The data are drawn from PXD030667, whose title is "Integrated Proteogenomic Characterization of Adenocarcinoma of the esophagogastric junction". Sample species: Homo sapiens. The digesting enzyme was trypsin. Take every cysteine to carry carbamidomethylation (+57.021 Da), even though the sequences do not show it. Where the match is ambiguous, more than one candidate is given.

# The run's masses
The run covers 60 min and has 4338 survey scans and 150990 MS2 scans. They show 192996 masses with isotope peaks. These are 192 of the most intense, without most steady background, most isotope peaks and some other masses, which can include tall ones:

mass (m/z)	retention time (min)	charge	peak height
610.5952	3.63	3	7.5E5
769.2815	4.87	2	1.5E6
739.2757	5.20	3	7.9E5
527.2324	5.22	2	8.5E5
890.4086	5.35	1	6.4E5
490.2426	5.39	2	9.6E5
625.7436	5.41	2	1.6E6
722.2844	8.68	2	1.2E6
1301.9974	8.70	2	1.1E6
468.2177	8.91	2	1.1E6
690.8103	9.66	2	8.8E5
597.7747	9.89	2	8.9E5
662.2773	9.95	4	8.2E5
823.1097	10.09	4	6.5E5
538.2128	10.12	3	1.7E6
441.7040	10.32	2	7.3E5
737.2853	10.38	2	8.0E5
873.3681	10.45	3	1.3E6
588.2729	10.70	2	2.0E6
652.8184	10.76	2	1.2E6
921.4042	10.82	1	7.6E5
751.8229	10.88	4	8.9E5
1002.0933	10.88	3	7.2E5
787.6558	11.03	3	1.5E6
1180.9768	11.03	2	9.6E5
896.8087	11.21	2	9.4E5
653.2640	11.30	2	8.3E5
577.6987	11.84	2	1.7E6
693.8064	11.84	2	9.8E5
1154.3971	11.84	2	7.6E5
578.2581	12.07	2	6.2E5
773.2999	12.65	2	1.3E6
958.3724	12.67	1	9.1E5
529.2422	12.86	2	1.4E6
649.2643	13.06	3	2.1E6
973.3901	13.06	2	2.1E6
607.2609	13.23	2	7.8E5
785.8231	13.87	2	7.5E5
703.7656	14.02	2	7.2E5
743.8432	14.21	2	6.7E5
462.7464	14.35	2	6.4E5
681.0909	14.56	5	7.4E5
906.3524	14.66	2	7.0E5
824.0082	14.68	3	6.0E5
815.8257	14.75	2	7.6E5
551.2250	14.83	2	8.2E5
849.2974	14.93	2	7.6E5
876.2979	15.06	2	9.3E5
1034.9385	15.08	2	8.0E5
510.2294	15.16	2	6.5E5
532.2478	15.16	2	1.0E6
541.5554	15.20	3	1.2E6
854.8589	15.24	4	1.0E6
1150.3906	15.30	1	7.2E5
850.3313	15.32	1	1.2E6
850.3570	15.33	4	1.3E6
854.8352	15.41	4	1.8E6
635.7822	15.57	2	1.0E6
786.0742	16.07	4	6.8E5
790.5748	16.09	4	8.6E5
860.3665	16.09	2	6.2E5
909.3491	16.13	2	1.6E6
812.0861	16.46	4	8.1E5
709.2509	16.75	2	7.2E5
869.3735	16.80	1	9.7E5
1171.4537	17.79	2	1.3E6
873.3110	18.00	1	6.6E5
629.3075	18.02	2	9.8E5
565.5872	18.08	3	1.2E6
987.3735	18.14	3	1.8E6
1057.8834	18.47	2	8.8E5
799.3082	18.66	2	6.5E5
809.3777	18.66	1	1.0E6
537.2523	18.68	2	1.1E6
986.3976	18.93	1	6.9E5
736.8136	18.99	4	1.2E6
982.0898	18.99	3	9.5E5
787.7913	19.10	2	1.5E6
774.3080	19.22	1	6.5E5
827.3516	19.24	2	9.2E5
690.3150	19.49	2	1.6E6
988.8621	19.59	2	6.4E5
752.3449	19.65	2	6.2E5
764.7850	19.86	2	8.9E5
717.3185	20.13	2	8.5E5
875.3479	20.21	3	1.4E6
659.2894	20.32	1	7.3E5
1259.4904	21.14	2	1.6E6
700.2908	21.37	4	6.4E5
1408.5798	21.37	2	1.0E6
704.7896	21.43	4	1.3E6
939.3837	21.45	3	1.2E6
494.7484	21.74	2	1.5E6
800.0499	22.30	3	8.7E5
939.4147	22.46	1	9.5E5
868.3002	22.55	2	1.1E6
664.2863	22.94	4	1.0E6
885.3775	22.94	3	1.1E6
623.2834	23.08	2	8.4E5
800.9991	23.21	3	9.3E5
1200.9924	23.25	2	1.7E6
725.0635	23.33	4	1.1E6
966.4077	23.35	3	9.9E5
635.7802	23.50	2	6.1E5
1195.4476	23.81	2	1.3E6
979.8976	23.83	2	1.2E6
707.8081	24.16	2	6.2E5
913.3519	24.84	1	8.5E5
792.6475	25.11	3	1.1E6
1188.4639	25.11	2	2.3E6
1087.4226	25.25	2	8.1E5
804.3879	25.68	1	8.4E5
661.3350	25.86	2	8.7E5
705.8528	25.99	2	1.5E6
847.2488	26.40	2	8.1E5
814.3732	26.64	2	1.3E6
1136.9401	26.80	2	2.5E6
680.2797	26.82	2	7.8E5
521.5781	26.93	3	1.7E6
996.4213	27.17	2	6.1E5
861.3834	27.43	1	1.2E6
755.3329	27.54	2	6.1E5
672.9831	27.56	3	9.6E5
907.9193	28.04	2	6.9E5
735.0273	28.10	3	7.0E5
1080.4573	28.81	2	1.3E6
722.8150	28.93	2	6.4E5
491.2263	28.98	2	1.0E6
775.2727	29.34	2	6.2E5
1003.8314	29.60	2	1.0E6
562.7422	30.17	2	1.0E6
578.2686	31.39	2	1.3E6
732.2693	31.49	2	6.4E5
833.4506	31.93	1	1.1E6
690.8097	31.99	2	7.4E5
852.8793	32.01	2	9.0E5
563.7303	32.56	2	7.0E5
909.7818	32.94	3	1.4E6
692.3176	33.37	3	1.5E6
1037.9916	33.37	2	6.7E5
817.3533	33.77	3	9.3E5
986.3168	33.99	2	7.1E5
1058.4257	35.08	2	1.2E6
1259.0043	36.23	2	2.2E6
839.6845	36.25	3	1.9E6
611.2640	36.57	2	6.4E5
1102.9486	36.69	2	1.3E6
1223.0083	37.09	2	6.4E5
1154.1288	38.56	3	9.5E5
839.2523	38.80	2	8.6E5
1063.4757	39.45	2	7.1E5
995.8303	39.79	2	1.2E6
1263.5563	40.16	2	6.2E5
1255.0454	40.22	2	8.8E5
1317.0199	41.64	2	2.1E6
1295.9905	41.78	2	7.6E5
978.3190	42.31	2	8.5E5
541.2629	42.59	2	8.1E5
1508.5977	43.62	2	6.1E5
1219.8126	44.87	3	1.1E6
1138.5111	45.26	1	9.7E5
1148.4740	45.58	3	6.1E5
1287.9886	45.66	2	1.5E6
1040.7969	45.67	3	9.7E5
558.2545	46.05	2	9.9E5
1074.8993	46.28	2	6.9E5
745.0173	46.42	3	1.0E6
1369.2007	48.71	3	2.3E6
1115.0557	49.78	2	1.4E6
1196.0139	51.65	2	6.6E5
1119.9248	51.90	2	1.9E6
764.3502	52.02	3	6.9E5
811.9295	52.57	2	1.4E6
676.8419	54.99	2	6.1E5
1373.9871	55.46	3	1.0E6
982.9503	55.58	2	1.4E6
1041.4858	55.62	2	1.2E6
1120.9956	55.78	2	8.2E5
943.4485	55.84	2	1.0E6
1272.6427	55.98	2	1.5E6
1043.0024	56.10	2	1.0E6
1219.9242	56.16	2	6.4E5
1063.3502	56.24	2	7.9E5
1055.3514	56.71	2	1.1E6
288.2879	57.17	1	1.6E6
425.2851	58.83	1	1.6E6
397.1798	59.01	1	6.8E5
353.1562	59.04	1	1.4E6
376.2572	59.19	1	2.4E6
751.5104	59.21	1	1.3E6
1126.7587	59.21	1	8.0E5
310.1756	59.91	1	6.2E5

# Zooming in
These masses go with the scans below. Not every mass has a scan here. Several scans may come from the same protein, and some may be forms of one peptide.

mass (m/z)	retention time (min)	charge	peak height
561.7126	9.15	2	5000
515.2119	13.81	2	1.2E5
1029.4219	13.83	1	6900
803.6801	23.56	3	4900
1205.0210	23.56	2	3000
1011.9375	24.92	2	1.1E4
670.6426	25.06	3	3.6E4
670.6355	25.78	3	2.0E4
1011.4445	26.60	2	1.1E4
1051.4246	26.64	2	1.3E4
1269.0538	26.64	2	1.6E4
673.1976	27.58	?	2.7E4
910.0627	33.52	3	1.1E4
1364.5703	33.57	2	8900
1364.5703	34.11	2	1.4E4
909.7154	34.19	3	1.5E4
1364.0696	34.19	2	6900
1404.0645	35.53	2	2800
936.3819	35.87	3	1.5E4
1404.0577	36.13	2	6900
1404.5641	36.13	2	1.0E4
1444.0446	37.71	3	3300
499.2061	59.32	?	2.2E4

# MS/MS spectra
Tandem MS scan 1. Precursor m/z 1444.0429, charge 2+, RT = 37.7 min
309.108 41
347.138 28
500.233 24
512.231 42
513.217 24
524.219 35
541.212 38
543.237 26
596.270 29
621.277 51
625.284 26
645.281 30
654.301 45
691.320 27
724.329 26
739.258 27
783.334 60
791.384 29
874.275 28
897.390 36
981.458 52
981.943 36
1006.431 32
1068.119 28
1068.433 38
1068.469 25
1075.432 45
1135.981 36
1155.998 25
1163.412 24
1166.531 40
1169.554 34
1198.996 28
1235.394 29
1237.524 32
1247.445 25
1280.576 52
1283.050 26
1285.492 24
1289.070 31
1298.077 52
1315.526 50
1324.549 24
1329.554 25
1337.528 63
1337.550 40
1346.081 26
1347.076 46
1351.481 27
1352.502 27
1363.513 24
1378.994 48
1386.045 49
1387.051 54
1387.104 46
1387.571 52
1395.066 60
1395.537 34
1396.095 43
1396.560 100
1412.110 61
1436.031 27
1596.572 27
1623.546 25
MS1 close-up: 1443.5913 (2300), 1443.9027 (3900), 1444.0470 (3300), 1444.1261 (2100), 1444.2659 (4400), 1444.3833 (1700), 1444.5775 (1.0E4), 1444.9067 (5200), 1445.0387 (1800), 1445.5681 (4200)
Explained peaks: none made
Interpretation: not identified

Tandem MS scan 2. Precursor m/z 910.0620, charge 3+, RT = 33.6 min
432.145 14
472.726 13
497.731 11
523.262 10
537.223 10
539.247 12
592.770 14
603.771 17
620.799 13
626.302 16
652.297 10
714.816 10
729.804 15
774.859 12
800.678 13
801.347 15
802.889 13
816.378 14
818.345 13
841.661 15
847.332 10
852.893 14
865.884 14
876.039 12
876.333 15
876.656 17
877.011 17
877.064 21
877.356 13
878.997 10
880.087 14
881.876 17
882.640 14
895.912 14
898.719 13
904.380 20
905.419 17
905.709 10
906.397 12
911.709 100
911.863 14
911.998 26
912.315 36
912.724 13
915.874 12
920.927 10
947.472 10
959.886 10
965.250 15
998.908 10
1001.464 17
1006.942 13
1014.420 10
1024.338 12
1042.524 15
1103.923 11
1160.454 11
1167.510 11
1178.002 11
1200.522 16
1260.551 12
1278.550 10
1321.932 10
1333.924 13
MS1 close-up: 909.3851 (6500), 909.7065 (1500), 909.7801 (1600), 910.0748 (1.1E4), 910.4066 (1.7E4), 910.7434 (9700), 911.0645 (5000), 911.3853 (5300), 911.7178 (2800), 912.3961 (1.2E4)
Explained peaks: 523.262 -> y4 | 652.297 -> y5 +E | 497.731 -> y9 2+ | 592.770 -> b11 2+ | 915.874 -> b17 2+ | 816.378 -> y16-H3PO4 2+ | 1167.510 -> b11-NH3 | 877.064 -> p-H3PO4 3+
Interpretation: SVCGHLENTSVGNS[+79.9663]PNPSSAENSFR as its M+1 isotope
Posterior probability: 0.30
Alternatives: SVCGHLENTSVGNS[+79.9663]PN[+0.9840]PSSAENSFR, 0.15; SVCGHLENTSVGN[+0.9840]S[+79.9663]PNPSSAENSFR, 0.10; SVCGHLEN[+0.9840]TSVGNS[+79.9663]PNPSSAENSFR, 0.05
The 1 Da shift has two readings: isotope or deamidation.
Protein: GRAM domain-containing protein 2B (GRAMD2B, Q96HH9), if the peptide is right

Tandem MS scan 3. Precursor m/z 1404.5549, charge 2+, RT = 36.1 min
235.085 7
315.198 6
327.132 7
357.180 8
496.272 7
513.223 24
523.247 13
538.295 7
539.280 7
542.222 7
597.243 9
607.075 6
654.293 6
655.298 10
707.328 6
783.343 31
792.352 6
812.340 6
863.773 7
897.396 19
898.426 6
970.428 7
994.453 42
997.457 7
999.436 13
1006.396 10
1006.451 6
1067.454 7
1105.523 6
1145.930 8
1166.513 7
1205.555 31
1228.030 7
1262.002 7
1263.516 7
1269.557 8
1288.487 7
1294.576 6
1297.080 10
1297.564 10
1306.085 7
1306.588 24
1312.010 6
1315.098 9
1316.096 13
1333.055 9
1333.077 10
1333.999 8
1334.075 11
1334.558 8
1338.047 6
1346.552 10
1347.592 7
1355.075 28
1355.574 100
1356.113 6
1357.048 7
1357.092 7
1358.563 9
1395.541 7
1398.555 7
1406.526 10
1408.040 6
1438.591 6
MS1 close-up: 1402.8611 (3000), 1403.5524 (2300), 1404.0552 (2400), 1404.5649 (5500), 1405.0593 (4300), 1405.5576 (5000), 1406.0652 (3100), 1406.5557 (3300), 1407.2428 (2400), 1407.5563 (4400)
Explained peaks: 994.453 -> y9 | 1205.555 -> y11 +PN | 654.293 -> b6 | 783.343 -> b7 +E | 897.396 -> b8 +N | 792.352 -> y7-H2O | 1262.002 -> y23-H3PO4 2+ | 1067.454 -> b10-H3PO4 | 1166.513 -> b11-H3PO4 | 1355.075 -> p-H3PO4 2+ | 1395.541 -> p-NH3 2+ | 655.298 -> b6 iso1 | 1355.574 -> p-H3PO4 2+ iso1
Interpretation: SVCGHLENTS[+79.9663]VGNS[+79.9663]PNPSSAENSFR as its M+1 isotope
Posterior probability: 0.65
Alternatives: SVCGHLENT[+79.9663]SVGNS[+79.9663]PNPSSAENSFR as its M+1 isotope, 0.15
Positional isomers that this scan does not fully resolve.
Protein: GRAM domain-containing protein 2B (GRAMD2B, Q96HH9)

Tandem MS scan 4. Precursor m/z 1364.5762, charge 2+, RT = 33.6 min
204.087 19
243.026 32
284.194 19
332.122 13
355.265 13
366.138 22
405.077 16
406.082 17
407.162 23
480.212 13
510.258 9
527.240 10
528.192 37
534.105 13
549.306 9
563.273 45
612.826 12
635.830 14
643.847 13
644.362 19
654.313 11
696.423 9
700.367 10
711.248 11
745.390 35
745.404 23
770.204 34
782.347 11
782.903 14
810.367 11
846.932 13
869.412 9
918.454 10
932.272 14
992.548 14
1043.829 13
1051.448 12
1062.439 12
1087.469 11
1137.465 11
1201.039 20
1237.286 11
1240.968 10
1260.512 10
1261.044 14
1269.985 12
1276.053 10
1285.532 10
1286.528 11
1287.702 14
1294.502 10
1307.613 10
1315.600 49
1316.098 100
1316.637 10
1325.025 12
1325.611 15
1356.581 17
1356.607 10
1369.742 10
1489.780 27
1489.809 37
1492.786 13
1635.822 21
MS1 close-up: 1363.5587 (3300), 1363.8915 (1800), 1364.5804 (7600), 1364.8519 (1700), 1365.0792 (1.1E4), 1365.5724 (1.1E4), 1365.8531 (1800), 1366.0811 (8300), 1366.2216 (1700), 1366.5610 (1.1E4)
Explained peaks: 810.367 -> y7 | 1285.532 -> y11 | 654.313 -> b6 | 1356.581 -> b13 | 1315.600 -> p-H3PO4 2+ | 1286.528 -> y11 iso1 | 1316.098 -> p-H3PO4 2+ iso1
Interpretation: SVCGHLENTSVGN[+0.9840]SPNPS[+79.9663]SAENSFR
Posterior probability: 0.15
Alternatives: SVCGHLENTSVGNSPNPS[+79.9663]SAENSFR as its M+1 isotope, 0.10; S[+79.9663]VCGHLENTSVGNSPNPSSAENSFR as its M+1 isotope, 0.10; PY[+79.9663]ECSDCGKAFRHSANLTNHQR, 0.10
Protein: GRAM domain-containing protein 2B (GRAMD2B, Q96HH9), if the peptide is right

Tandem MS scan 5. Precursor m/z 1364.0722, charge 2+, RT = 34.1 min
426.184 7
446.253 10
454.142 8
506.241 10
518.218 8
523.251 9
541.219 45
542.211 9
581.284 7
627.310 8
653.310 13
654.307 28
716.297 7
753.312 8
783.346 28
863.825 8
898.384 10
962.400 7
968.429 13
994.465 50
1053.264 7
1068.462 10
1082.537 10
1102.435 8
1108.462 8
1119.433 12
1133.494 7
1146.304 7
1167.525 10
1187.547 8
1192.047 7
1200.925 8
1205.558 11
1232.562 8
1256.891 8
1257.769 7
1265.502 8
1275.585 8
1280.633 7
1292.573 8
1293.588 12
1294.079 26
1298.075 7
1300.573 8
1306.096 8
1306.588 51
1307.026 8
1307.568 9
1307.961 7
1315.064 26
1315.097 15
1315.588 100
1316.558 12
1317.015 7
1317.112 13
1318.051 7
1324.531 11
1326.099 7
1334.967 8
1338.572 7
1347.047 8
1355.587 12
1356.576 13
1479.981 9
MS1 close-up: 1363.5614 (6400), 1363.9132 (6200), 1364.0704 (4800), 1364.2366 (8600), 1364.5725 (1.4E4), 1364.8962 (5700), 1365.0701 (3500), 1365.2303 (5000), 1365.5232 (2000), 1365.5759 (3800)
Explained peaks: 994.465 -> y9 | 1205.558 -> y11 +PN | 541.219 -> b5 | 654.307 -> b6 +L | 783.346 -> b7 +E | 1355.587 -> b13 | 506.241 -> y4-NH3 | 1187.547 -> y11-H2O | 1068.462 -> b10-NH3 | 1167.525 -> b11-NH3 | 1338.572 -> b13-NH3 | 1315.097 -> p-H3PO4 2+
Interpretation: SVCGHLENTSVGNS[+79.9663]PNPSSAENSFR
Posterior probability: 0.80
Alternatives: SVCGHLENTS[+79.9663]VGNSPNPSSAENSFR, 0.10
Positional isomers that this scan does not fully resolve.
Protein: GRAM domain-containing protein 2B (GRAMD2B, Q96HH9)

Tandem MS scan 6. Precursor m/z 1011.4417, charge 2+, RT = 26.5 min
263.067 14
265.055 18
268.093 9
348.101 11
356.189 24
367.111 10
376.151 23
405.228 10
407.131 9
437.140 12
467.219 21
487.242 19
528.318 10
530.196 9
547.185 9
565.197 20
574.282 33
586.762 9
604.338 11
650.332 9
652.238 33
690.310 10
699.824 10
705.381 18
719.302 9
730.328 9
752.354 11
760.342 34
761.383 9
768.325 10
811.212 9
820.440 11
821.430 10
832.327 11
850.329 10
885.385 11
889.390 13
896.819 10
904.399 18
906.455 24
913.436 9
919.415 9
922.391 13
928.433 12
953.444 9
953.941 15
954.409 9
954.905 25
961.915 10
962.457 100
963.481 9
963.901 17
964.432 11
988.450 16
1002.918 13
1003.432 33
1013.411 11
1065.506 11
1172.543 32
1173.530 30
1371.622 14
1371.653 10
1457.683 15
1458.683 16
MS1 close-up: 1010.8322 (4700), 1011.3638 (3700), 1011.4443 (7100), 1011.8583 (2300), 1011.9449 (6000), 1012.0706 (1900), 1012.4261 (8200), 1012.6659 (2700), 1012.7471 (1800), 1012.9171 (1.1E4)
Explained peaks: 487.242 -> y4 | 574.282 -> y5 +S | 760.342 -> y7 +AD | 889.390 -> y8 +E | 988.450 -> y9 +V | 1172.543 -> y11 +PS | 586.762 -> y11 2+ | 1457.683 -> y14 +SPT | 265.055 -> b2 +S[+79.9663]P | 437.140 -> b4 +TA | 565.197 -> b5 +Q | 652.238 -> b6 +S | 850.329 -> b8 +PT | 919.415 -> y18-NH3 2+ | 348.101 -> b3-H2O | 467.219 -> b5-H3PO4 | 547.185 -> b5-H2O | 752.354 -> b8-H3PO4 | 832.327 -> b8-H2O | 962.457 -> p-H3PO4 2+ | 1002.918 -> p-NH3 2+ | 1458.683 -> y14 iso1
Interpretation: S[+79.9663]PTAQSPTPSVEADSPDQK
Posterior probability: 0.95
Protein: GRAM domain-containing protein 2B (GRAMD2B, Q96HH9)

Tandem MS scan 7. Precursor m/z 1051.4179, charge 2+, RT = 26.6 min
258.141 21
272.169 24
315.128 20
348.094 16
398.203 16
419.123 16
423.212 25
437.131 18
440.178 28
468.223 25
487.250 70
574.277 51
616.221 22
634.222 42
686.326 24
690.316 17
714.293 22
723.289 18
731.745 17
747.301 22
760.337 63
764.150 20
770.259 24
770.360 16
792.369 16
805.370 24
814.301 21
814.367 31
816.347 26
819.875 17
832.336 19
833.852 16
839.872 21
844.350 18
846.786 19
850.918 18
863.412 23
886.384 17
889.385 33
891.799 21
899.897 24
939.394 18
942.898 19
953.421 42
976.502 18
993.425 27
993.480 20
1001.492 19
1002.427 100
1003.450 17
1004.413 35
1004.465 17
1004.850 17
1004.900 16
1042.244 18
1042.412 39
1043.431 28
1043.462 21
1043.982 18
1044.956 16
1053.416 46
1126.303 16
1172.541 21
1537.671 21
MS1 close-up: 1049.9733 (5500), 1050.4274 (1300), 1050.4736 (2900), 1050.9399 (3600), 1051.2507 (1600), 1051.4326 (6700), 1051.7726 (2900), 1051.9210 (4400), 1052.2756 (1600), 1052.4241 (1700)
Against scan 6, this peptide measures about 79.95 Da heavier. Recurring here: that scan's y4, y5, y7, y8 and y11.
Explained peaks: 487.250 -> y4 | 574.277 -> y5 +S | 760.337 -> y7 +AD | 889.385 -> y8 +E | 1172.541 -> y11 +PSV | 1537.671 -> y14 +S[+79.9663]PT | 258.141 -> y2-NH3 | 819.875 -> y16-H3PO4 2+ | 348.094 -> b3-H2O | 634.222 -> b6-H3PO4 | 832.336 -> b8-H3PO4 | 1002.427 -> p-H3PO4 2+ | 1042.412 -> p-H2O 2+ | 398.203 -> int PTAQ
Interpretation: S[+79.9663]PTAQS[+79.9663]PTPSVEADSPDQK
Posterior probability: 0.80
Alternatives: S[+79.9663]PT[+79.9663]AQSPTPSVEADSPDQK, 0.05
Positional isomers that this scan does not fully resolve.
Protein: GRAM domain-containing protein 2B (GRAMD2B, Q96HH9)

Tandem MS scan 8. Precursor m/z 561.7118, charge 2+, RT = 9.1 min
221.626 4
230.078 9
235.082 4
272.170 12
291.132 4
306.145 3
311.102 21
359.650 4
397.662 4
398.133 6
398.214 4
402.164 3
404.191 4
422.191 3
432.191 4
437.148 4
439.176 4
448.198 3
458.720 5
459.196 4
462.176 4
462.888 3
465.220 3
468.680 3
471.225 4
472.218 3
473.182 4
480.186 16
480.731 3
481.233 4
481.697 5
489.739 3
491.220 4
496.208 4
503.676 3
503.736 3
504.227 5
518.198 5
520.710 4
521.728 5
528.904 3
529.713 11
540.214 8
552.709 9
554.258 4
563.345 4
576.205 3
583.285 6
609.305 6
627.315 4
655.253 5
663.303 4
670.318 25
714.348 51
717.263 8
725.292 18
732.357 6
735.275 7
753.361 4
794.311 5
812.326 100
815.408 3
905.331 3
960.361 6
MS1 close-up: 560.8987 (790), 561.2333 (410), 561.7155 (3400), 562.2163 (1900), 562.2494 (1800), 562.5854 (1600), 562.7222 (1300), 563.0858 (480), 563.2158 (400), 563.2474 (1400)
Explained peaks: 272.170 -> y2 +PR | 439.176 -> y3 +S[+79.9663] | 540.214 -> y4 +T | 725.292 -> y6 +GQ | 812.326 -> y7 +S | 480.186 -> y8 2+ +M[+15.9949] | 311.102 -> b2 +YM[+15.9949] | 398.133 -> b3 +S | 221.626 -> y4-H3PO4 2+ | 627.315 -> y6-H3PO4 | 714.348 -> y7-H3PO4 | 794.311 -> y7-H2O | 397.662 -> y7-H2O 2+ | 437.148 -> b4-H2O | 529.713 -> p-CH4SO 2+ | 552.709 -> p-H2O 2+
Interpretation: YM[+15.9949]SGQTS[+79.9663]PR
Posterior probability: 0.95
Protein: Rab5 GDP/GTP exchange factor (RABGEF1, Q9UJ41)

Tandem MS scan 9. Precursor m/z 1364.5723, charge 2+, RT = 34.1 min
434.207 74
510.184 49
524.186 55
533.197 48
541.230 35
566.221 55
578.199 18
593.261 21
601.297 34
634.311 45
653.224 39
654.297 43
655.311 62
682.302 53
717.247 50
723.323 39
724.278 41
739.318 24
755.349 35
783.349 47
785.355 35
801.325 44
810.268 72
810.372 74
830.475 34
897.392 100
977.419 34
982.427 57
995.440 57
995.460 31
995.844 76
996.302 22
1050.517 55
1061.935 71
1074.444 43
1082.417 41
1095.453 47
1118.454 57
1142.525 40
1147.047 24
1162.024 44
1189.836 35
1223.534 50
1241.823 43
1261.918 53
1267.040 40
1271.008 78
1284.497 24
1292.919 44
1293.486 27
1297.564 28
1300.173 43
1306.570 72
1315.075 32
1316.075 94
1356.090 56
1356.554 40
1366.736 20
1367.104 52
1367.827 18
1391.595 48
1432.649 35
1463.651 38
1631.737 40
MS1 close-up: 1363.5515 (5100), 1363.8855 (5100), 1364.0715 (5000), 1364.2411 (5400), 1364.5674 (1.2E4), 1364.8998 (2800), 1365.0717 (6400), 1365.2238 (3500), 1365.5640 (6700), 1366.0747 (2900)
Explained peaks: 810.372 -> y7 | 1463.651 -> y14 | 1271.008 -> y23 2+ | 654.297 -> b6 | 783.349 -> b7 +E | 897.392 -> b8 +N | 977.419 -> y9-NH3 | 723.323 -> y14-H2O 2+ | 1631.737 -> y16-H3PO4 | 1223.534 -> b12-H3PO4 | 801.325 -> b15-H2O 2+ | 755.349 -> a7 | 1315.075 -> p-H3PO4 2+
Interpretation: SVCGHLENTS[+79.9663]VGNSPNPSSAENSFR as its M+1 isotope
Posterior probability: 0.50
Alternatives: SVCGHLENT[+79.9663]SVGNSPNPSSAENSFR as its M+1 isotope, 0.15; S[+79.9663]VCGHLENTSVGNSPNPSSAENSFR as its M+1 isotope, 0.05
Positional isomers that this scan does not fully resolve.
Protein: GRAM domain-containing protein 2B (GRAMD2B, Q96HH9), if the peptide is right

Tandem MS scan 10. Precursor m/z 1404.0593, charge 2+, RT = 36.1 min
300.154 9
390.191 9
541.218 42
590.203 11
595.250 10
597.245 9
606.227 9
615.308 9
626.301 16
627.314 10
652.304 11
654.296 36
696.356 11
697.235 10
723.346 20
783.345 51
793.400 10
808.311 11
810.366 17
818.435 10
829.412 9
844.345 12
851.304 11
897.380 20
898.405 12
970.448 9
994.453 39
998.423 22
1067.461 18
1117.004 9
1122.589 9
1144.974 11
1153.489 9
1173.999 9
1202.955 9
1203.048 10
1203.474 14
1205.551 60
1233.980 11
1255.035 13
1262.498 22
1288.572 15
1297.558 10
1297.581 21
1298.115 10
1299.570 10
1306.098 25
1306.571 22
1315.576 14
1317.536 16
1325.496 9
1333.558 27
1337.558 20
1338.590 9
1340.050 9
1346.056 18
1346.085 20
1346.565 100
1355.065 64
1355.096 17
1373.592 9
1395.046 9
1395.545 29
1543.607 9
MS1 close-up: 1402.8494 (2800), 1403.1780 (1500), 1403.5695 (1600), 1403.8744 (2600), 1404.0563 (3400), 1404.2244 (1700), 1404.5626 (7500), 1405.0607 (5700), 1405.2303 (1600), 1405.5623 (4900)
Explained peaks: 652.304 -> y5 | 723.346 -> y6 +A | 810.366 -> y7 +S | 994.453 -> y9 +PS | 1205.551 -> y11 +PN | 1543.607 -> y14 +GNS[+79.9663] | 541.218 -> b5 | 654.296 -> b6 +L | 783.345 -> b7 +E | 897.380 -> b8 +N | 998.423 -> b9 +T | 1153.489 -> y21-H3PO4 2+ | 1067.461 -> b10-H3PO4 | 1337.558 -> b13-H3PO4 | 626.301 -> a6 | 1355.065 -> p-H3PO4 2+ | 1395.046 -> p-H2O 2+ | 1395.545 -> p-NH3 2+
Interpretation: SVCGHLENTS[+79.9663]VGNS[+79.9663]PNPSSAENSFR
Posterior probability: 0.95
Protein: GRAM domain-containing protein 2B (GRAMD2B, Q96HH9)

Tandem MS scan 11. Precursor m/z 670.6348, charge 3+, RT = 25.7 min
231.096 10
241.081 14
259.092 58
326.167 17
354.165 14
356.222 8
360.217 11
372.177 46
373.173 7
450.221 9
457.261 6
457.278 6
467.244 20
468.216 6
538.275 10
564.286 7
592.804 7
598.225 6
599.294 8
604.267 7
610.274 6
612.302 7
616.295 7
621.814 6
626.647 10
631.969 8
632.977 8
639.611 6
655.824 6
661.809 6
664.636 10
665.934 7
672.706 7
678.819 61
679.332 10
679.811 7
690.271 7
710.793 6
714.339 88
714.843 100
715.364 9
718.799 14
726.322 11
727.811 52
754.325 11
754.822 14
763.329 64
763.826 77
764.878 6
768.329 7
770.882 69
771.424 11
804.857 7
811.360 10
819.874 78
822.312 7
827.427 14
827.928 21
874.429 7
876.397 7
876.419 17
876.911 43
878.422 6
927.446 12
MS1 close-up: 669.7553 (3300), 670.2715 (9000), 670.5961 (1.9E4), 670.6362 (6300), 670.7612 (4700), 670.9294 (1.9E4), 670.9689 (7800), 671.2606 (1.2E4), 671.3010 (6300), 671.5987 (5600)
Explained peaks: 727.811 -> y12 2+ | 763.329 -> y13 2+ +A | 819.874 -> y14 2+ +L | 372.177 -> b3 +LEE | 678.819 -> y12-H3PO4 2+ | 718.799 -> y12-H2O 2+ | 714.339 -> y13-H3PO4 2+ | 754.325 -> y13-H2O 2+ | 754.822 -> y13-NH3 2+ | 770.882 -> y14-H3PO4 2+ | 811.360 -> y14-NH3 2+ | 354.165 -> b3-H2O | 467.244 -> b4-H2O | 664.636 -> p-H2O 3+ | 231.096 -> int EE-CO | 241.081 -> int EE-H2O | 259.092 -> int EE | 714.843 -> y13-H3PO4 2+ iso1 | 763.826 -> y13 2+ iso1
Interpretation: LEELAALQT[+79.9663]LCS[+79.9663]SSISK
Posterior probability: 0.25
Alternatives: LEELAALQT[+79.9663]LCSS[+79.9663]SISK, 0.10; LEELAALQTLCS[+79.9663]S[+79.9663]SISK, 0.05
Positional isomers that this scan does not fully resolve.
Protein: Transmembrane protein 120B (TMEM120B, A0PK00), if the peptide is right

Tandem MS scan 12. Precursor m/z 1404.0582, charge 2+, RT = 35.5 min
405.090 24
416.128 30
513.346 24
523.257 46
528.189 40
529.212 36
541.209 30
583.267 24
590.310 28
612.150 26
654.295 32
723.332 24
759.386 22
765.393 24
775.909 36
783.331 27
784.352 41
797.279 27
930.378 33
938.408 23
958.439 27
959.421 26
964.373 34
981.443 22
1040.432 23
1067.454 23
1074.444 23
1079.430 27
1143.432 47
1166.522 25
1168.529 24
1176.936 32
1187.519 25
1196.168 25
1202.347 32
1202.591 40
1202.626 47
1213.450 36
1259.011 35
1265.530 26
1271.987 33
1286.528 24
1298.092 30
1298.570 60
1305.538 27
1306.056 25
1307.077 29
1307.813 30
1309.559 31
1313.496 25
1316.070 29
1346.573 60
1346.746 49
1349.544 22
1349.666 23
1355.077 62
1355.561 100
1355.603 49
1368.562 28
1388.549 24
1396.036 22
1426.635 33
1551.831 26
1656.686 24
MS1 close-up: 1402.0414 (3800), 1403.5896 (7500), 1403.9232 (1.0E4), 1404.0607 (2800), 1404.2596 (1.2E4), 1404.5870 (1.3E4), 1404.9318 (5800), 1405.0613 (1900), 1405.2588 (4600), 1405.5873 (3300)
Explained peaks: 523.257 -> y4 | 723.332 -> y6 +AE | 1074.444 -> y9 +PSS[+79.9663] | 541.209 -> b5 | 654.295 -> b6 +L | 783.331 -> b7 +E | 1355.603 -> b13 | 1187.519 -> y11-H3PO4 | 1067.454 -> b10-H2O | 1166.522 -> b11-H2O | 1355.077 -> p-H3PO4 2+
Interpretation: SVCGHLENTSVGNS[+79.9663]PNPSS[+79.9663]AENSFR
Posterior probability: 0.40
Alternatives: SVCGHLENTSVGNS[+79.9663]PNPS[+79.9663]SAENSFR, 0.20; SVCGHLENTS[+79.9663]VGNS[+79.9663]PNPSSAENSFR, 0.15; SVCGHLENTS[+79.9663]VGNSPNPSS[+79.9663]AENSFR, 0.05
Positional isomers that this scan does not fully resolve.
Protein: GRAM domain-containing protein 2B (GRAMD2B, Q96HH9), if the peptide is right

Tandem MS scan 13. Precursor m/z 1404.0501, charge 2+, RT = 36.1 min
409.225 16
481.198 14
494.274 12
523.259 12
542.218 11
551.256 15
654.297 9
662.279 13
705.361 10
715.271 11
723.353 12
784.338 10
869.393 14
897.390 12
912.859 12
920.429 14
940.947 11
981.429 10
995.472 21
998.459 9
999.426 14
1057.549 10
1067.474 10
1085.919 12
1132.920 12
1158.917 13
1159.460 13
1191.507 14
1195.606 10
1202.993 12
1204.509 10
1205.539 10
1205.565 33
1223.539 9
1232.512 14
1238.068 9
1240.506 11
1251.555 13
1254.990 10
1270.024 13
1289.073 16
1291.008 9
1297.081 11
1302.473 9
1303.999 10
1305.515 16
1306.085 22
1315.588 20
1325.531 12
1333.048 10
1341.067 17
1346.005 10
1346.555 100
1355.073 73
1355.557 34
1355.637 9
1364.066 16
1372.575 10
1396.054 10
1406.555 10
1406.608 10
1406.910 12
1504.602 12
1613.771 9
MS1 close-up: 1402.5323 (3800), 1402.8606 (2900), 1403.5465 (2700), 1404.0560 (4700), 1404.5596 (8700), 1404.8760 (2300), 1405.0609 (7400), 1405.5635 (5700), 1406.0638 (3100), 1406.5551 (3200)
Same precursor as scan 10 and at about the same time. Recurring here: scan 10's b6, b8, y6 and y11.
Explained peaks: 409.225 -> y3 +SFR | 523.259 -> y4 +N | 723.353 -> y6 +AE | 1205.565 -> y11 | 1372.575 -> y12 +S[+79.9663] | 654.297 -> b6 | 897.390 -> b8 +EN | 998.459 -> b9 +T | 1355.557 -> y12-NH3 | 1302.473 -> y23-NH3 2+ | 981.429 -> b9-NH3 | 1067.474 -> b10-H3PO4 | 1223.539 -> b12-H3PO4 | 1504.602 -> b14-H3PO4 | 1355.073 -> p-H3PO4 2+
Interpretation: SVCGHLENTS[+79.9663]VGNS[+79.9663]PNPSSAENSFR
Posterior probability: 0.85
Protein: GRAM domain-containing protein 2B (GRAMD2B, Q96HH9)

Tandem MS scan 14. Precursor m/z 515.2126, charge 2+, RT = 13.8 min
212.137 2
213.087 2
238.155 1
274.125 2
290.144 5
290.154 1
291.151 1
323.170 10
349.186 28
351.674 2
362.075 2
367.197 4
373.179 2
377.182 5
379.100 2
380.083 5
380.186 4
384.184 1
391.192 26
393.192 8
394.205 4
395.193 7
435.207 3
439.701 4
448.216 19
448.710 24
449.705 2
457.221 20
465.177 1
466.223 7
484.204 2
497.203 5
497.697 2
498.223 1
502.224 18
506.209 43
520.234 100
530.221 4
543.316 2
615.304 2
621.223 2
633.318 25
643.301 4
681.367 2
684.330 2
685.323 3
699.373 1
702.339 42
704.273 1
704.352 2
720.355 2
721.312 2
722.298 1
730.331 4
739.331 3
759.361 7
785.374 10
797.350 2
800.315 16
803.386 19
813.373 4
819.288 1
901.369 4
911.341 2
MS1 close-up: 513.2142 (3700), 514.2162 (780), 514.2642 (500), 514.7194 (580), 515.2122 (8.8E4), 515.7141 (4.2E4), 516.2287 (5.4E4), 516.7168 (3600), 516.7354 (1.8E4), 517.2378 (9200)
Explained peaks: 290.144 -> y2 +DR | 391.192 -> y3 +T | 520.234 -> y4 +E | 633.318 -> y5 +I | 800.315 -> y6 +S[+79.9663] | 901.369 -> y7 +T | 373.179 -> y3-H2O | 502.224 -> y4-H2O | 615.304 -> y5-H2O | 702.339 -> y6-H3PO4 | 351.674 -> y6-H3PO4 2+ | 803.386 -> y7-H3PO4 | 213.087 -> b2-NH3 | 379.100 -> b3-H2O | 380.083 -> b3-NH3 | 621.223 -> b5-H2O | 466.223 -> p-H3PO4 2+ | 506.209 -> p-H2O 2+
Interpretation: QTS[+79.9663]IETDR
Posterior probability: 0.99
Protein: Rab5 GDP/GTP exchange factor (RABGEF1, Q9UJ41)

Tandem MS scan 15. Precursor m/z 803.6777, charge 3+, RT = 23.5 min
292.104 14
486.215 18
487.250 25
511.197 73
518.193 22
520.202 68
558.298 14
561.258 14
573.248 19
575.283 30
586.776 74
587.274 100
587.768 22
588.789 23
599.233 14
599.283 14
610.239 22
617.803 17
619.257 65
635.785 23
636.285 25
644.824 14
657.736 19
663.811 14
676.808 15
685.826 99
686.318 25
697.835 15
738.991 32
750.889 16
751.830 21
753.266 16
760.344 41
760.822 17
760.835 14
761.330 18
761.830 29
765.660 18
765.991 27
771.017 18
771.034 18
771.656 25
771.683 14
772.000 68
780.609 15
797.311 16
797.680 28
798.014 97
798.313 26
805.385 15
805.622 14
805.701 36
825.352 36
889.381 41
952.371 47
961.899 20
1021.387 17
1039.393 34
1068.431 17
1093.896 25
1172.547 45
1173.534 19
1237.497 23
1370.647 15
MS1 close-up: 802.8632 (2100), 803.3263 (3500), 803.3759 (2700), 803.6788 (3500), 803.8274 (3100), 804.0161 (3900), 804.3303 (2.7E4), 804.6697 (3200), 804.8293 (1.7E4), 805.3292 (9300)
Compared with scan 6, this peptide measures about 387.14 Da heavier. Recurring here: scan 6's y4, y7, y8, y11 and y11 2+. Shifted by that mass: that scan's b6 to 1039.393 (b9 here), b8 to 1237.497 (b11 here).
Explained peaks: 487.250 -> y4 | 760.344 -> y7 +ADS | 889.381 -> y8 +E | 1172.547 -> y11 +PSV | 586.776 -> y11 2+ | 1370.647 -> y13 +PT | 685.826 -> y13 2+ | 753.266 -> b6 | 952.371 -> b8 +AQ | 1039.393 -> b9 +S | 520.202 -> b9 2+ | 1237.497 -> b11 +PT | 619.257 -> b11 2+ | 760.835 -> b14 2+ +PSV | 825.352 -> b15 2+ +E | 961.899 -> b18 2+ +ADS | 486.215 -> y9-NH3 2+ | 676.808 -> y13-H2O 2+ | 1021.387 -> b9-H2O | 511.197 -> b9-H2O 2+ | 610.239 -> b11-H2O 2+ | 751.830 -> b14-H2O 2+ | 771.034 -> p-H3PO4 3+ | 797.680 -> p-H2O 3+ | 798.014 -> p-NH3 3+ | 587.274 -> y11 2+ iso1 | 761.330 -> b14 2+ iso1 | 761.830 -> b14 2+ iso2
Interpretation: ACRS[+79.9663]PTAQSPTPSVEADSPDQK
Posterior probability: 0.80
Alternatives: ACRSPT[+79.9663]AQSPTPSVEADSPDQK, 0.05
Positional isomers that this scan does not fully resolve.
Protein: GRAM domain-containing protein 2B (GRAMD2B, Q96HH9)

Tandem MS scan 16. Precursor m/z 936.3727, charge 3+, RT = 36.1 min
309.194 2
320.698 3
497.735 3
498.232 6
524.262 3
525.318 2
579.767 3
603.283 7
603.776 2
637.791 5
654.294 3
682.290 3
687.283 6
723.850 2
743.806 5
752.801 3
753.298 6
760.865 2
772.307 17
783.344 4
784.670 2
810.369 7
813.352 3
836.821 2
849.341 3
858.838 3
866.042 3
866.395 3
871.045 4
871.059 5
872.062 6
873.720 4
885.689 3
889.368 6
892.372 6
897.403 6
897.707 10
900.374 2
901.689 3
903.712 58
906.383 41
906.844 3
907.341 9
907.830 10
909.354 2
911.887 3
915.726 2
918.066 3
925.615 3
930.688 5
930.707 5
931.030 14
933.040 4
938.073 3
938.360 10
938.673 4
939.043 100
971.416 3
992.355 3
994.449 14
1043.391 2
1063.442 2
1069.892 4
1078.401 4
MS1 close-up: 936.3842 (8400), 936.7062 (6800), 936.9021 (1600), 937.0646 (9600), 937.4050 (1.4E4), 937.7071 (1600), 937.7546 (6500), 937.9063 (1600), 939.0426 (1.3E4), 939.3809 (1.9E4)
Same neutral mass as scan 10, at another charge and at about the same time. A modification may sit on another residue here, which would move the fragments between the two sites. The peaks in common include that scan's b6, b7, y7 and y9.
Explained peaks: 810.369 -> y7 | 994.449 -> y9 +PS | 497.735 -> y9 2+ | 603.283 -> y11 2+ +PN | 743.806 -> y13 2+ +NS[+79.9663] | 772.307 -> y14 2+ +G | 654.294 -> b6 | 783.344 -> b7 +E | 897.403 -> b8 +N | 1078.401 -> b9 +T[+79.9663] | 907.341 -> b16 2+ | 637.791 -> y12-H3PO4 2+ | 752.801 -> b14-H3PO4 2+ | 1069.892 -> b20-NH3 2+ | 903.712 -> p-H3PO4 3+ | 930.707 -> p-NH3 3+
Interpretation: SVCGHLENT[+79.9663]SVGNS[+79.9663]PNPSSAENSFR
Posterior probability: 0.50
Alternatives: SVCGHLENTS[+79.9663]VGNS[+79.9663]PNPSSAENSFR, 0.30; S[+79.9663]VCGHLENTSVGNS[+79.9663]PNPSSAENSFR, 0.05
Positional isomers that this scan does not fully resolve.
Protein: GRAM domain-containing protein 2B (GRAMD2B, Q96HH9)

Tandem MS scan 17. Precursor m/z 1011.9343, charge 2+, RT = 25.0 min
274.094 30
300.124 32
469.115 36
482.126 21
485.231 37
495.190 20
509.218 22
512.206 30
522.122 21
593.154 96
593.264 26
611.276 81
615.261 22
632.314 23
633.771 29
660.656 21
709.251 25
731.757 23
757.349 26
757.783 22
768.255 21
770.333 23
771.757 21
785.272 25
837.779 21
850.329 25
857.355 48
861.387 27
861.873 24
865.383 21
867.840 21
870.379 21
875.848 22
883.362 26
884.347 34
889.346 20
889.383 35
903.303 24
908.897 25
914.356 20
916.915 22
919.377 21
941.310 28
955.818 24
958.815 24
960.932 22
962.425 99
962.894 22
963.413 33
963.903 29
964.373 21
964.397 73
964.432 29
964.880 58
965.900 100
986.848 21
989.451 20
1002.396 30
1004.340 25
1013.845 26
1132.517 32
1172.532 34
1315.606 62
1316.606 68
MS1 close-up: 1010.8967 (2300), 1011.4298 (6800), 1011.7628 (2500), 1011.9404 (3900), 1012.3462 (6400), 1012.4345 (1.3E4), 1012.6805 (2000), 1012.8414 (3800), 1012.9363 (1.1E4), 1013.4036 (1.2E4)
Explained peaks: none made
Interpretation: not identified

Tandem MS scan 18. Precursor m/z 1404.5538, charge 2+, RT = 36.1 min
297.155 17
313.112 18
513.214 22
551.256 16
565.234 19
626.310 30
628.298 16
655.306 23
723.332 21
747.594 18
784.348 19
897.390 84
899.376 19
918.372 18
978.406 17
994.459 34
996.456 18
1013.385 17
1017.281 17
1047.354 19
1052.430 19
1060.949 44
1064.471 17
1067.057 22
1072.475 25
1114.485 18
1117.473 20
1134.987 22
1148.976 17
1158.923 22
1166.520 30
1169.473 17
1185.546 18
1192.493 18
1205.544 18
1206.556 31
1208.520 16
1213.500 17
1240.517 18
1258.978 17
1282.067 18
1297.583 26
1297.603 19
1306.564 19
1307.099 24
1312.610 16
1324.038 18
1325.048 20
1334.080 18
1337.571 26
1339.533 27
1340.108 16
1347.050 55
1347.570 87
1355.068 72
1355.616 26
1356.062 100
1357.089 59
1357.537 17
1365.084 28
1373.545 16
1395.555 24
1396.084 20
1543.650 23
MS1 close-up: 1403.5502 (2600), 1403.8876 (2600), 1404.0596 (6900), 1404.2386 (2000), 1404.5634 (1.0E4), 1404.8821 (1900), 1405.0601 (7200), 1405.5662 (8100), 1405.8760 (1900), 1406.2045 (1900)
Explained peaks: 723.332 -> y6 | 897.390 -> y8 +SS | 994.459 -> y9 +P | 1205.544 -> y11 +PN | 1166.520 -> b11-H3PO4 | 1337.571 -> b13-H3PO4 | 1355.068 -> p-H3PO4 2+ | 1395.555 -> p-NH3 2+ | 1206.556 -> y11 iso1
Interpretation: S[+79.9663]VCGHLENTSVGNS[+79.9663]PNPSSAENSFR as its M+1 isotope
Posterior probability: 0.45
Alternatives: SVCGHLENTS[+79.9663]VGNS[+79.9663]PNPSSAENSFR as its M+1 isotope, 0.10
Positional isomers that this scan does not fully resolve.
Protein: GRAM domain-containing protein 2B (GRAMD2B, Q96HH9), if the peptide is right

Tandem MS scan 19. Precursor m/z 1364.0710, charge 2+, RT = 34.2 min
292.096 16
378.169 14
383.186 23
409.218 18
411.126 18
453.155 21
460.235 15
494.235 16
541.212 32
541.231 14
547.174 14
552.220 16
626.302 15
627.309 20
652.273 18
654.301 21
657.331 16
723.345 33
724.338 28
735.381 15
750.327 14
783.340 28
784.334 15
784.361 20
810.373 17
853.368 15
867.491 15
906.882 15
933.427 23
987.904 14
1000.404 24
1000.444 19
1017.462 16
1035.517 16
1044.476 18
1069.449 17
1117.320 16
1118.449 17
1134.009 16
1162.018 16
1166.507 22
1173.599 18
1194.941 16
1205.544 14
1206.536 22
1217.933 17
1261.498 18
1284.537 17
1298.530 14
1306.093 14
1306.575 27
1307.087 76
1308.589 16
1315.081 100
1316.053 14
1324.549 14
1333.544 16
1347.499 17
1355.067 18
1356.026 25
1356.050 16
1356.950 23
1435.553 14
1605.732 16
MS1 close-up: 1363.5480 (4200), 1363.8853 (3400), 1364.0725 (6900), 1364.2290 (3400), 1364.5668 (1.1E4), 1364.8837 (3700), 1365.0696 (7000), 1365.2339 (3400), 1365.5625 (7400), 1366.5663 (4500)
Against scan 13, the neutral mass is about 79.96 Da lighter. The peaks in common include that scan's b6, y3, y6 and y11.
Explained peaks: 409.218 -> y3 +SFR | 723.345 -> y6 +AEN | 810.373 -> y7 +S | 1205.544 -> y11 | 541.212 -> b5 | 654.301 -> b6 +L | 783.340 -> b7 +E | 1166.507 -> b11-H2O | 906.882 -> b17-H2O 2+ | 626.302 -> a6 | 1315.081 -> p-H3PO4 2+ | 1355.067 -> p-H2O 2+ | 494.235 -> int HLEN
Interpretation: SVCGHLENTSVGNS[+79.9663]PNPSSAENSFR
Posterior probability: 0.60
Alternatives: SVCGHLENTS[+79.9663]VGNSPNPSSAENSFR, 0.20; SVCGHLENT[+79.9663]SVGNSPNPSSAENSFR, 0.10
Positional isomers that this scan does not fully resolve.
Protein: GRAM domain-containing protein 2B (GRAMD2B, Q96HH9)

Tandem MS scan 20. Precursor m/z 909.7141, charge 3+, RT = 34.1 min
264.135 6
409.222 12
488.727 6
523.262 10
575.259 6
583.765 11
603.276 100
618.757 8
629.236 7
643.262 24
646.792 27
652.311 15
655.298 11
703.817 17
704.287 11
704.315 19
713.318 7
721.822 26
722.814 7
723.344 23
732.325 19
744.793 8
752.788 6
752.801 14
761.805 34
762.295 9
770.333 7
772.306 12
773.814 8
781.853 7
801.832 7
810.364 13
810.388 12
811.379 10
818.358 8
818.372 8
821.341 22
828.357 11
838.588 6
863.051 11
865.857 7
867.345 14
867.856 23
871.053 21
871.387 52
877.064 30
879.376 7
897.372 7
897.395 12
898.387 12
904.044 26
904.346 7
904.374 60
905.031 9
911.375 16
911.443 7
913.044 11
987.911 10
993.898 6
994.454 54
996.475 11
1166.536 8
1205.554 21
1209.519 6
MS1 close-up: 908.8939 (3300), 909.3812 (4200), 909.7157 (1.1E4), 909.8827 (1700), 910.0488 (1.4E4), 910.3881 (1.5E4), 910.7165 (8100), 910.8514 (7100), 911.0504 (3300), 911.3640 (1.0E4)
Against scan 13, the neutral mass is about 79.97 Da lighter. Shared peaks include scan 13's y3, y4, y6 and y11.
Explained peaks: 409.222 -> y3 +SFR | 523.262 -> y4 +N | 652.311 -> y5 +E | 723.344 -> y6 +A | 810.364 -> y7 +S | 897.395 -> y8 +S | 994.454 -> y9 +P | 1205.554 -> y11 +PN | 603.276 -> y11 2+ | 646.792 -> y12 2+ +S | 703.817 -> y13 2+ +N | 732.325 -> y14 2+ +G | 781.853 -> y15 2+ +V | 761.805 -> b14 2+ | 867.345 -> b16 2+ +PN | 488.727 -> y9-H2O 2+ | 879.376 -> b8-H3PO4 | 1166.536 -> b11-H3PO4 | 583.765 -> b11-H3PO4 2+ | 752.801 -> b14-H2O 2+ | 801.832 -> b15-NH3 2+ | 818.358 -> b16-H3PO4 2+ | 993.898 -> b19-H2O 2+ | 877.064 -> p-H3PO4 3+ | 904.044 -> p-NH3 3+ | 704.315 -> y13 2+ iso1 | 904.374 -> p-NH3 3+ iso1
Interpretation: S[+79.9663]VCGHLENTSVGNSPNPSSAENSFR
Posterior probability: 0.95
Protein: GRAM domain-containing protein 2B (GRAMD2B, Q96HH9)

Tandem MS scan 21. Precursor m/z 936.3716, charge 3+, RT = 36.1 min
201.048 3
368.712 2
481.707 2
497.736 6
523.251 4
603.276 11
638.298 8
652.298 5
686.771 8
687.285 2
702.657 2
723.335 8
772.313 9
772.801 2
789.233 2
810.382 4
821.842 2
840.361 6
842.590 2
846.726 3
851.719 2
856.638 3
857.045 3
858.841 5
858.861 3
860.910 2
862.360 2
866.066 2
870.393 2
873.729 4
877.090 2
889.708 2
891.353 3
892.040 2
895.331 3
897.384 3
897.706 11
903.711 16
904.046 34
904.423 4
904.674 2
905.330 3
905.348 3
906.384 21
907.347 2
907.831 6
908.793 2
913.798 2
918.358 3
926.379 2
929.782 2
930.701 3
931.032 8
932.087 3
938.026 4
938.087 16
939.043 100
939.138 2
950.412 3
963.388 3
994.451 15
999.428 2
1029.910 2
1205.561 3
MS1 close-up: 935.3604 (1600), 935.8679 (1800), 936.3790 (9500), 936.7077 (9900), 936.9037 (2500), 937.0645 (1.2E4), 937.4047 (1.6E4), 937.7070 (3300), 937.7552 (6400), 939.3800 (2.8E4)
The same neutral mass as scan 10, at another charge and at about the same time. Recurring here: scan 10's b8, y5, y6, y7, y9 and y11.
Explained peaks: 652.298 -> y5 | 723.335 -> y6 +A | 810.382 -> y7 +S | 994.451 -> y9 +PS | 497.736 -> y9 2+ | 1205.561 -> y11 +PN | 603.276 -> y11 2+ | 686.771 -> y12 2+ +S[+79.9663] | 772.313 -> y14 2+ +GN | 821.842 -> y15 2+ +V | 905.348 -> y16 2+ +S[+79.9663] | 897.384 -> b8 | 907.347 -> b16 2+ | 903.711 -> p-H3PO4 3+ | 930.701 -> p-NH3 3+ | 904.046 -> p-H3PO4 3+ iso1 | 931.032 -> p-NH3 3+ iso1
Interpretation: SVCGHLENTS[+79.9663]VGNS[+79.9663]PNPSSAENSFR
Posterior probability: 0.55
Alternatives: SVCGHLENT[+79.9663]SVGNS[+79.9663]PNPSSAENSFR, 0.25; S[+79.9663]VCGHLENTSVGNS[+79.9663]PNPSSAENSFR, 0.10
Positional isomers that this scan does not fully resolve.
Protein: GRAM domain-containing protein 2B (GRAMD2B, Q96HH9)

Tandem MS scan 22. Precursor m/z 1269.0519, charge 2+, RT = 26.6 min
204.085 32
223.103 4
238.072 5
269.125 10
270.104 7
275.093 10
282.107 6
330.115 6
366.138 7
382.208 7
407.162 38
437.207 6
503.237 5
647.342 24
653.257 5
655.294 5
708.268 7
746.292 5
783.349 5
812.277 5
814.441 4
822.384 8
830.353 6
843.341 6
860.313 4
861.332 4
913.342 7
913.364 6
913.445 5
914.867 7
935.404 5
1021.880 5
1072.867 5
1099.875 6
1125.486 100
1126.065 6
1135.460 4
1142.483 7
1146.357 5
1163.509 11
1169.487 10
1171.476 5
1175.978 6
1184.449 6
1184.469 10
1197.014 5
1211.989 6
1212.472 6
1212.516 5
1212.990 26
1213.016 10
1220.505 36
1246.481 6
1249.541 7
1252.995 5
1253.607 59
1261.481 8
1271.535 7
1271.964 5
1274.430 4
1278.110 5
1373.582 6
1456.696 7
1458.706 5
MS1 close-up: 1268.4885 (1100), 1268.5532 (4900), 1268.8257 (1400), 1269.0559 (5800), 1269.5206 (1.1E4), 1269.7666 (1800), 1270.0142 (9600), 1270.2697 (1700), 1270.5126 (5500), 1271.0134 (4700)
Explained peaks: none made
Interpretation: no peptide assigned

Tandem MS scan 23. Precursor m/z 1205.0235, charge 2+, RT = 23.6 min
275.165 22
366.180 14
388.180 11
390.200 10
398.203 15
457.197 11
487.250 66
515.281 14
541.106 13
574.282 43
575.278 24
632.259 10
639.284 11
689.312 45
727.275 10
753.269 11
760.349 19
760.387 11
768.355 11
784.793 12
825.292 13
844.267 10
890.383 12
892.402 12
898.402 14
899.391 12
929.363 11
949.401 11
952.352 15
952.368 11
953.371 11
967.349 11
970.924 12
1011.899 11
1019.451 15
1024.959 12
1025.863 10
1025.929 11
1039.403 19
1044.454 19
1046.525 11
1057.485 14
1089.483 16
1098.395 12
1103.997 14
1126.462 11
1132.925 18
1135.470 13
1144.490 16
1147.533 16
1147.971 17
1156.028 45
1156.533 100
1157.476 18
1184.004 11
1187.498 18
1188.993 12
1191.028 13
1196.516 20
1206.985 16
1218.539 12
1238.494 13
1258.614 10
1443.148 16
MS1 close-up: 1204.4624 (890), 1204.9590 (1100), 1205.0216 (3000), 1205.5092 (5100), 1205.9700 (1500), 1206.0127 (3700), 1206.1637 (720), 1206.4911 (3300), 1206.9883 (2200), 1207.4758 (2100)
Relative to scan 6, this peptide measures about 387.16 Da heavier. Recurring here: scan 6's y4, y5 and y7. Shifted by that mass: scan 6's b5 to 952.368 (b8 here), b6 to 1039.403 (b9 here).
Explained peaks: 390.200 -> y3 +DQK | 487.250 -> y4 +P | 574.282 -> y5 +S | 689.312 -> y6 +D | 760.349 -> y7 +A | 1089.483 -> y20 2+ | 388.180 -> b3 +ACR | 753.269 -> b6 +S[+79.9663]PT | 952.368 -> b8 +AQ | 1039.403 -> b9 +S | 1057.485 -> y10-H2O | 457.197 -> b4-H3PO4 | 953.371 -> b18-NH3 2+ | 1156.028 -> p-H3PO4 2+ | 1196.516 -> p-NH3 2+ | 398.203 -> int PTAQ | 1156.533 -> p-H3PO4 2+ iso1
Interpretation: ACRS[+79.9663]PTAQSPTPSVEADSPDQK
Posterior probability: 0.90
Alternatives: ACRSPT[+79.9663]AQSPTPSVEADSPDQK, 0.05
Positional isomers that this scan does not fully resolve.
Protein: GRAM domain-containing protein 2B (GRAMD2B, Q96HH9)

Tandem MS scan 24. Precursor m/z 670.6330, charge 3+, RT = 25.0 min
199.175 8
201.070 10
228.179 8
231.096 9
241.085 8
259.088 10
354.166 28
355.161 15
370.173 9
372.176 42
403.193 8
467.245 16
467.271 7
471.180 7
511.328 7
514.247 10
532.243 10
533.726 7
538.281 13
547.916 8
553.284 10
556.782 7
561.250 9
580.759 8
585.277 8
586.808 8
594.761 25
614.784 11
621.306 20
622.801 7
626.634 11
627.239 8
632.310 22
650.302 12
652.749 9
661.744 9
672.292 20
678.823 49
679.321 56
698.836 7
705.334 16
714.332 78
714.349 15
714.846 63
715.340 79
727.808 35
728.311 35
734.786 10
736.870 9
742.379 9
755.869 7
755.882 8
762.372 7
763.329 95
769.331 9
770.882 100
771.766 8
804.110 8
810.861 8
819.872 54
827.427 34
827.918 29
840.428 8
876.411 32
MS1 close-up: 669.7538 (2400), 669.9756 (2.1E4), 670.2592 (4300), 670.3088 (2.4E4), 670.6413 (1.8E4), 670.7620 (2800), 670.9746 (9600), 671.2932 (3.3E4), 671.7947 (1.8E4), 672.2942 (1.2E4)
Explained peaks: 727.808 -> y12 2+ | 763.329 -> y13 2+ +A | 819.872 -> y14 2+ +L | 372.176 -> b3 +LEE | 627.239 -> y10-NH3 2+ | 678.823 -> y12-H3PO4 2+ | 714.332 -> y13-H3PO4 2+ | 770.882 -> y14-H3PO4 2+ | 810.861 -> y14-H2O 2+ | 354.166 -> b3-H2O | 467.245 -> b4-H2O | 538.281 -> b5-H2O | 679.321 -> y12-H3PO4 2+ iso1 | 728.311 -> y12 2+ iso1
Interpretation: LEELAALQT[+79.9663]LCS[+79.9663]SSISK
Posterior probability: 0.25
Alternatives: LEELAALQT[+79.9663]LCSS[+79.9663]SISK, 0.10; LEELAALQTLCS[+79.9663]S[+79.9663]SISK, 0.05
Positional isomers that this scan does not fully resolve.
Protein: Transmembrane protein 120B (TMEM120B, A0PK00), if the peptide is right

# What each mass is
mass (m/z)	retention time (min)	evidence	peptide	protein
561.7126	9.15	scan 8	YM[+15.9949]SGQTS[+79.9663]PR	RABGEF1
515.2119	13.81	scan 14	QTS[+79.9663]IETDR	RABGEF1
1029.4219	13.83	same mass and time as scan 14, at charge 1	QTS[+79.9663]IETDR	RABGEF1
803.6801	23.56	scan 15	ACRS[+79.9663]PTAQSPTPSVEADSPDQK (site uncertain)	GRAMD2B
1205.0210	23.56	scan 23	ACRS[+79.9663]PTAQSPTPSVEADSPDQK (site uncertain)	GRAMD2B
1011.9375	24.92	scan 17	unknown	-
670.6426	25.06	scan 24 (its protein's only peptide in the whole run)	LEELAALQT[+79.9663]LCS[+79.9663]SSISK (only a guess)	TMEM120B, if the peptide is right (rests on one peptide)
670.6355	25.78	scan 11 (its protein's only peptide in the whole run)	LEELAALQT[+79.9663]LCS[+79.9663]SSISK (only a guess)	TMEM120B, if the peptide is right (rests on one peptide)
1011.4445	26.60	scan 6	S[+79.9663]PTAQSPTPSVEADSPDQK	GRAMD2B
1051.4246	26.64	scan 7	S[+79.9663]PTAQS[+79.9663]PTPSVEADSPDQK (site uncertain)	GRAMD2B
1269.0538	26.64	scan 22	unknown	-
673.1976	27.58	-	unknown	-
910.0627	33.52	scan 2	SVCGHLENTSVGNS[+79.9663]PNPSSAENSFR as its M+1 isotope (only a guess)	GRAMD2B, if the peptide is right
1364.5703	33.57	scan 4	SVCGHLENTSVGN[+0.9840]SPNPS[+79.9663]SAENSFR (only a guess)	GRAMD2B, if the peptide is right
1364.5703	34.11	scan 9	SVCGHLENTS[+79.9663]VGNSPNPSSAENSFR as its M+1 isotope (only a guess)	GRAMD2B, if the peptide is right
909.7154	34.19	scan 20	S[+79.9663]VCGHLENTSVGNSPNPSSAENSFR	GRAMD2B
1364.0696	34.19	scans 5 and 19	SVCGHLENTSVGNS[+79.9663]PNPSSAENSFR (site uncertain)	GRAMD2B
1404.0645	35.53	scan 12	SVCGHLENTSVGNS[+79.9663]PNPSS[+79.9663]AENSFR (only a guess)	GRAMD2B, if the peptide is right
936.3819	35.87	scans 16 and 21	SVCGHLENTS[+79.9663]VGNS[+79.9663]PNPSSAENSFR (site uncertain)	GRAMD2B
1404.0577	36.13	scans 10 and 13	SVCGHLENTS[+79.9663]VGNS[+79.9663]PNPSSAENSFR	GRAMD2B
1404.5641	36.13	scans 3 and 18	SVCGHLENTS[+79.9663]VGNS[+79.9663]PNPSSAENSFR as its M+1 isotope (site uncertain)	GRAMD2B
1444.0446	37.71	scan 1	unknown	-
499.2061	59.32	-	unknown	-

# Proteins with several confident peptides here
- Scans 3, 5, 6, 7, 10, 13, 15, 16, 19, 20, 21 and 23: 3 peptides of GRAM domain-containing protein 2B (GRAMD2B, Q96HH9). These scans cover residues 41-62 and 212-236 of its 432 residues. Scans 2, 4, 9, 12 and 18 may belong here too.
- Scans 8 and 14: 2 peptides of Rab5 GDP/GTP exchange factor (RABGEF1, Q9UJ41). These scans cover residues 130-137 and 384-392 of its 491 residues.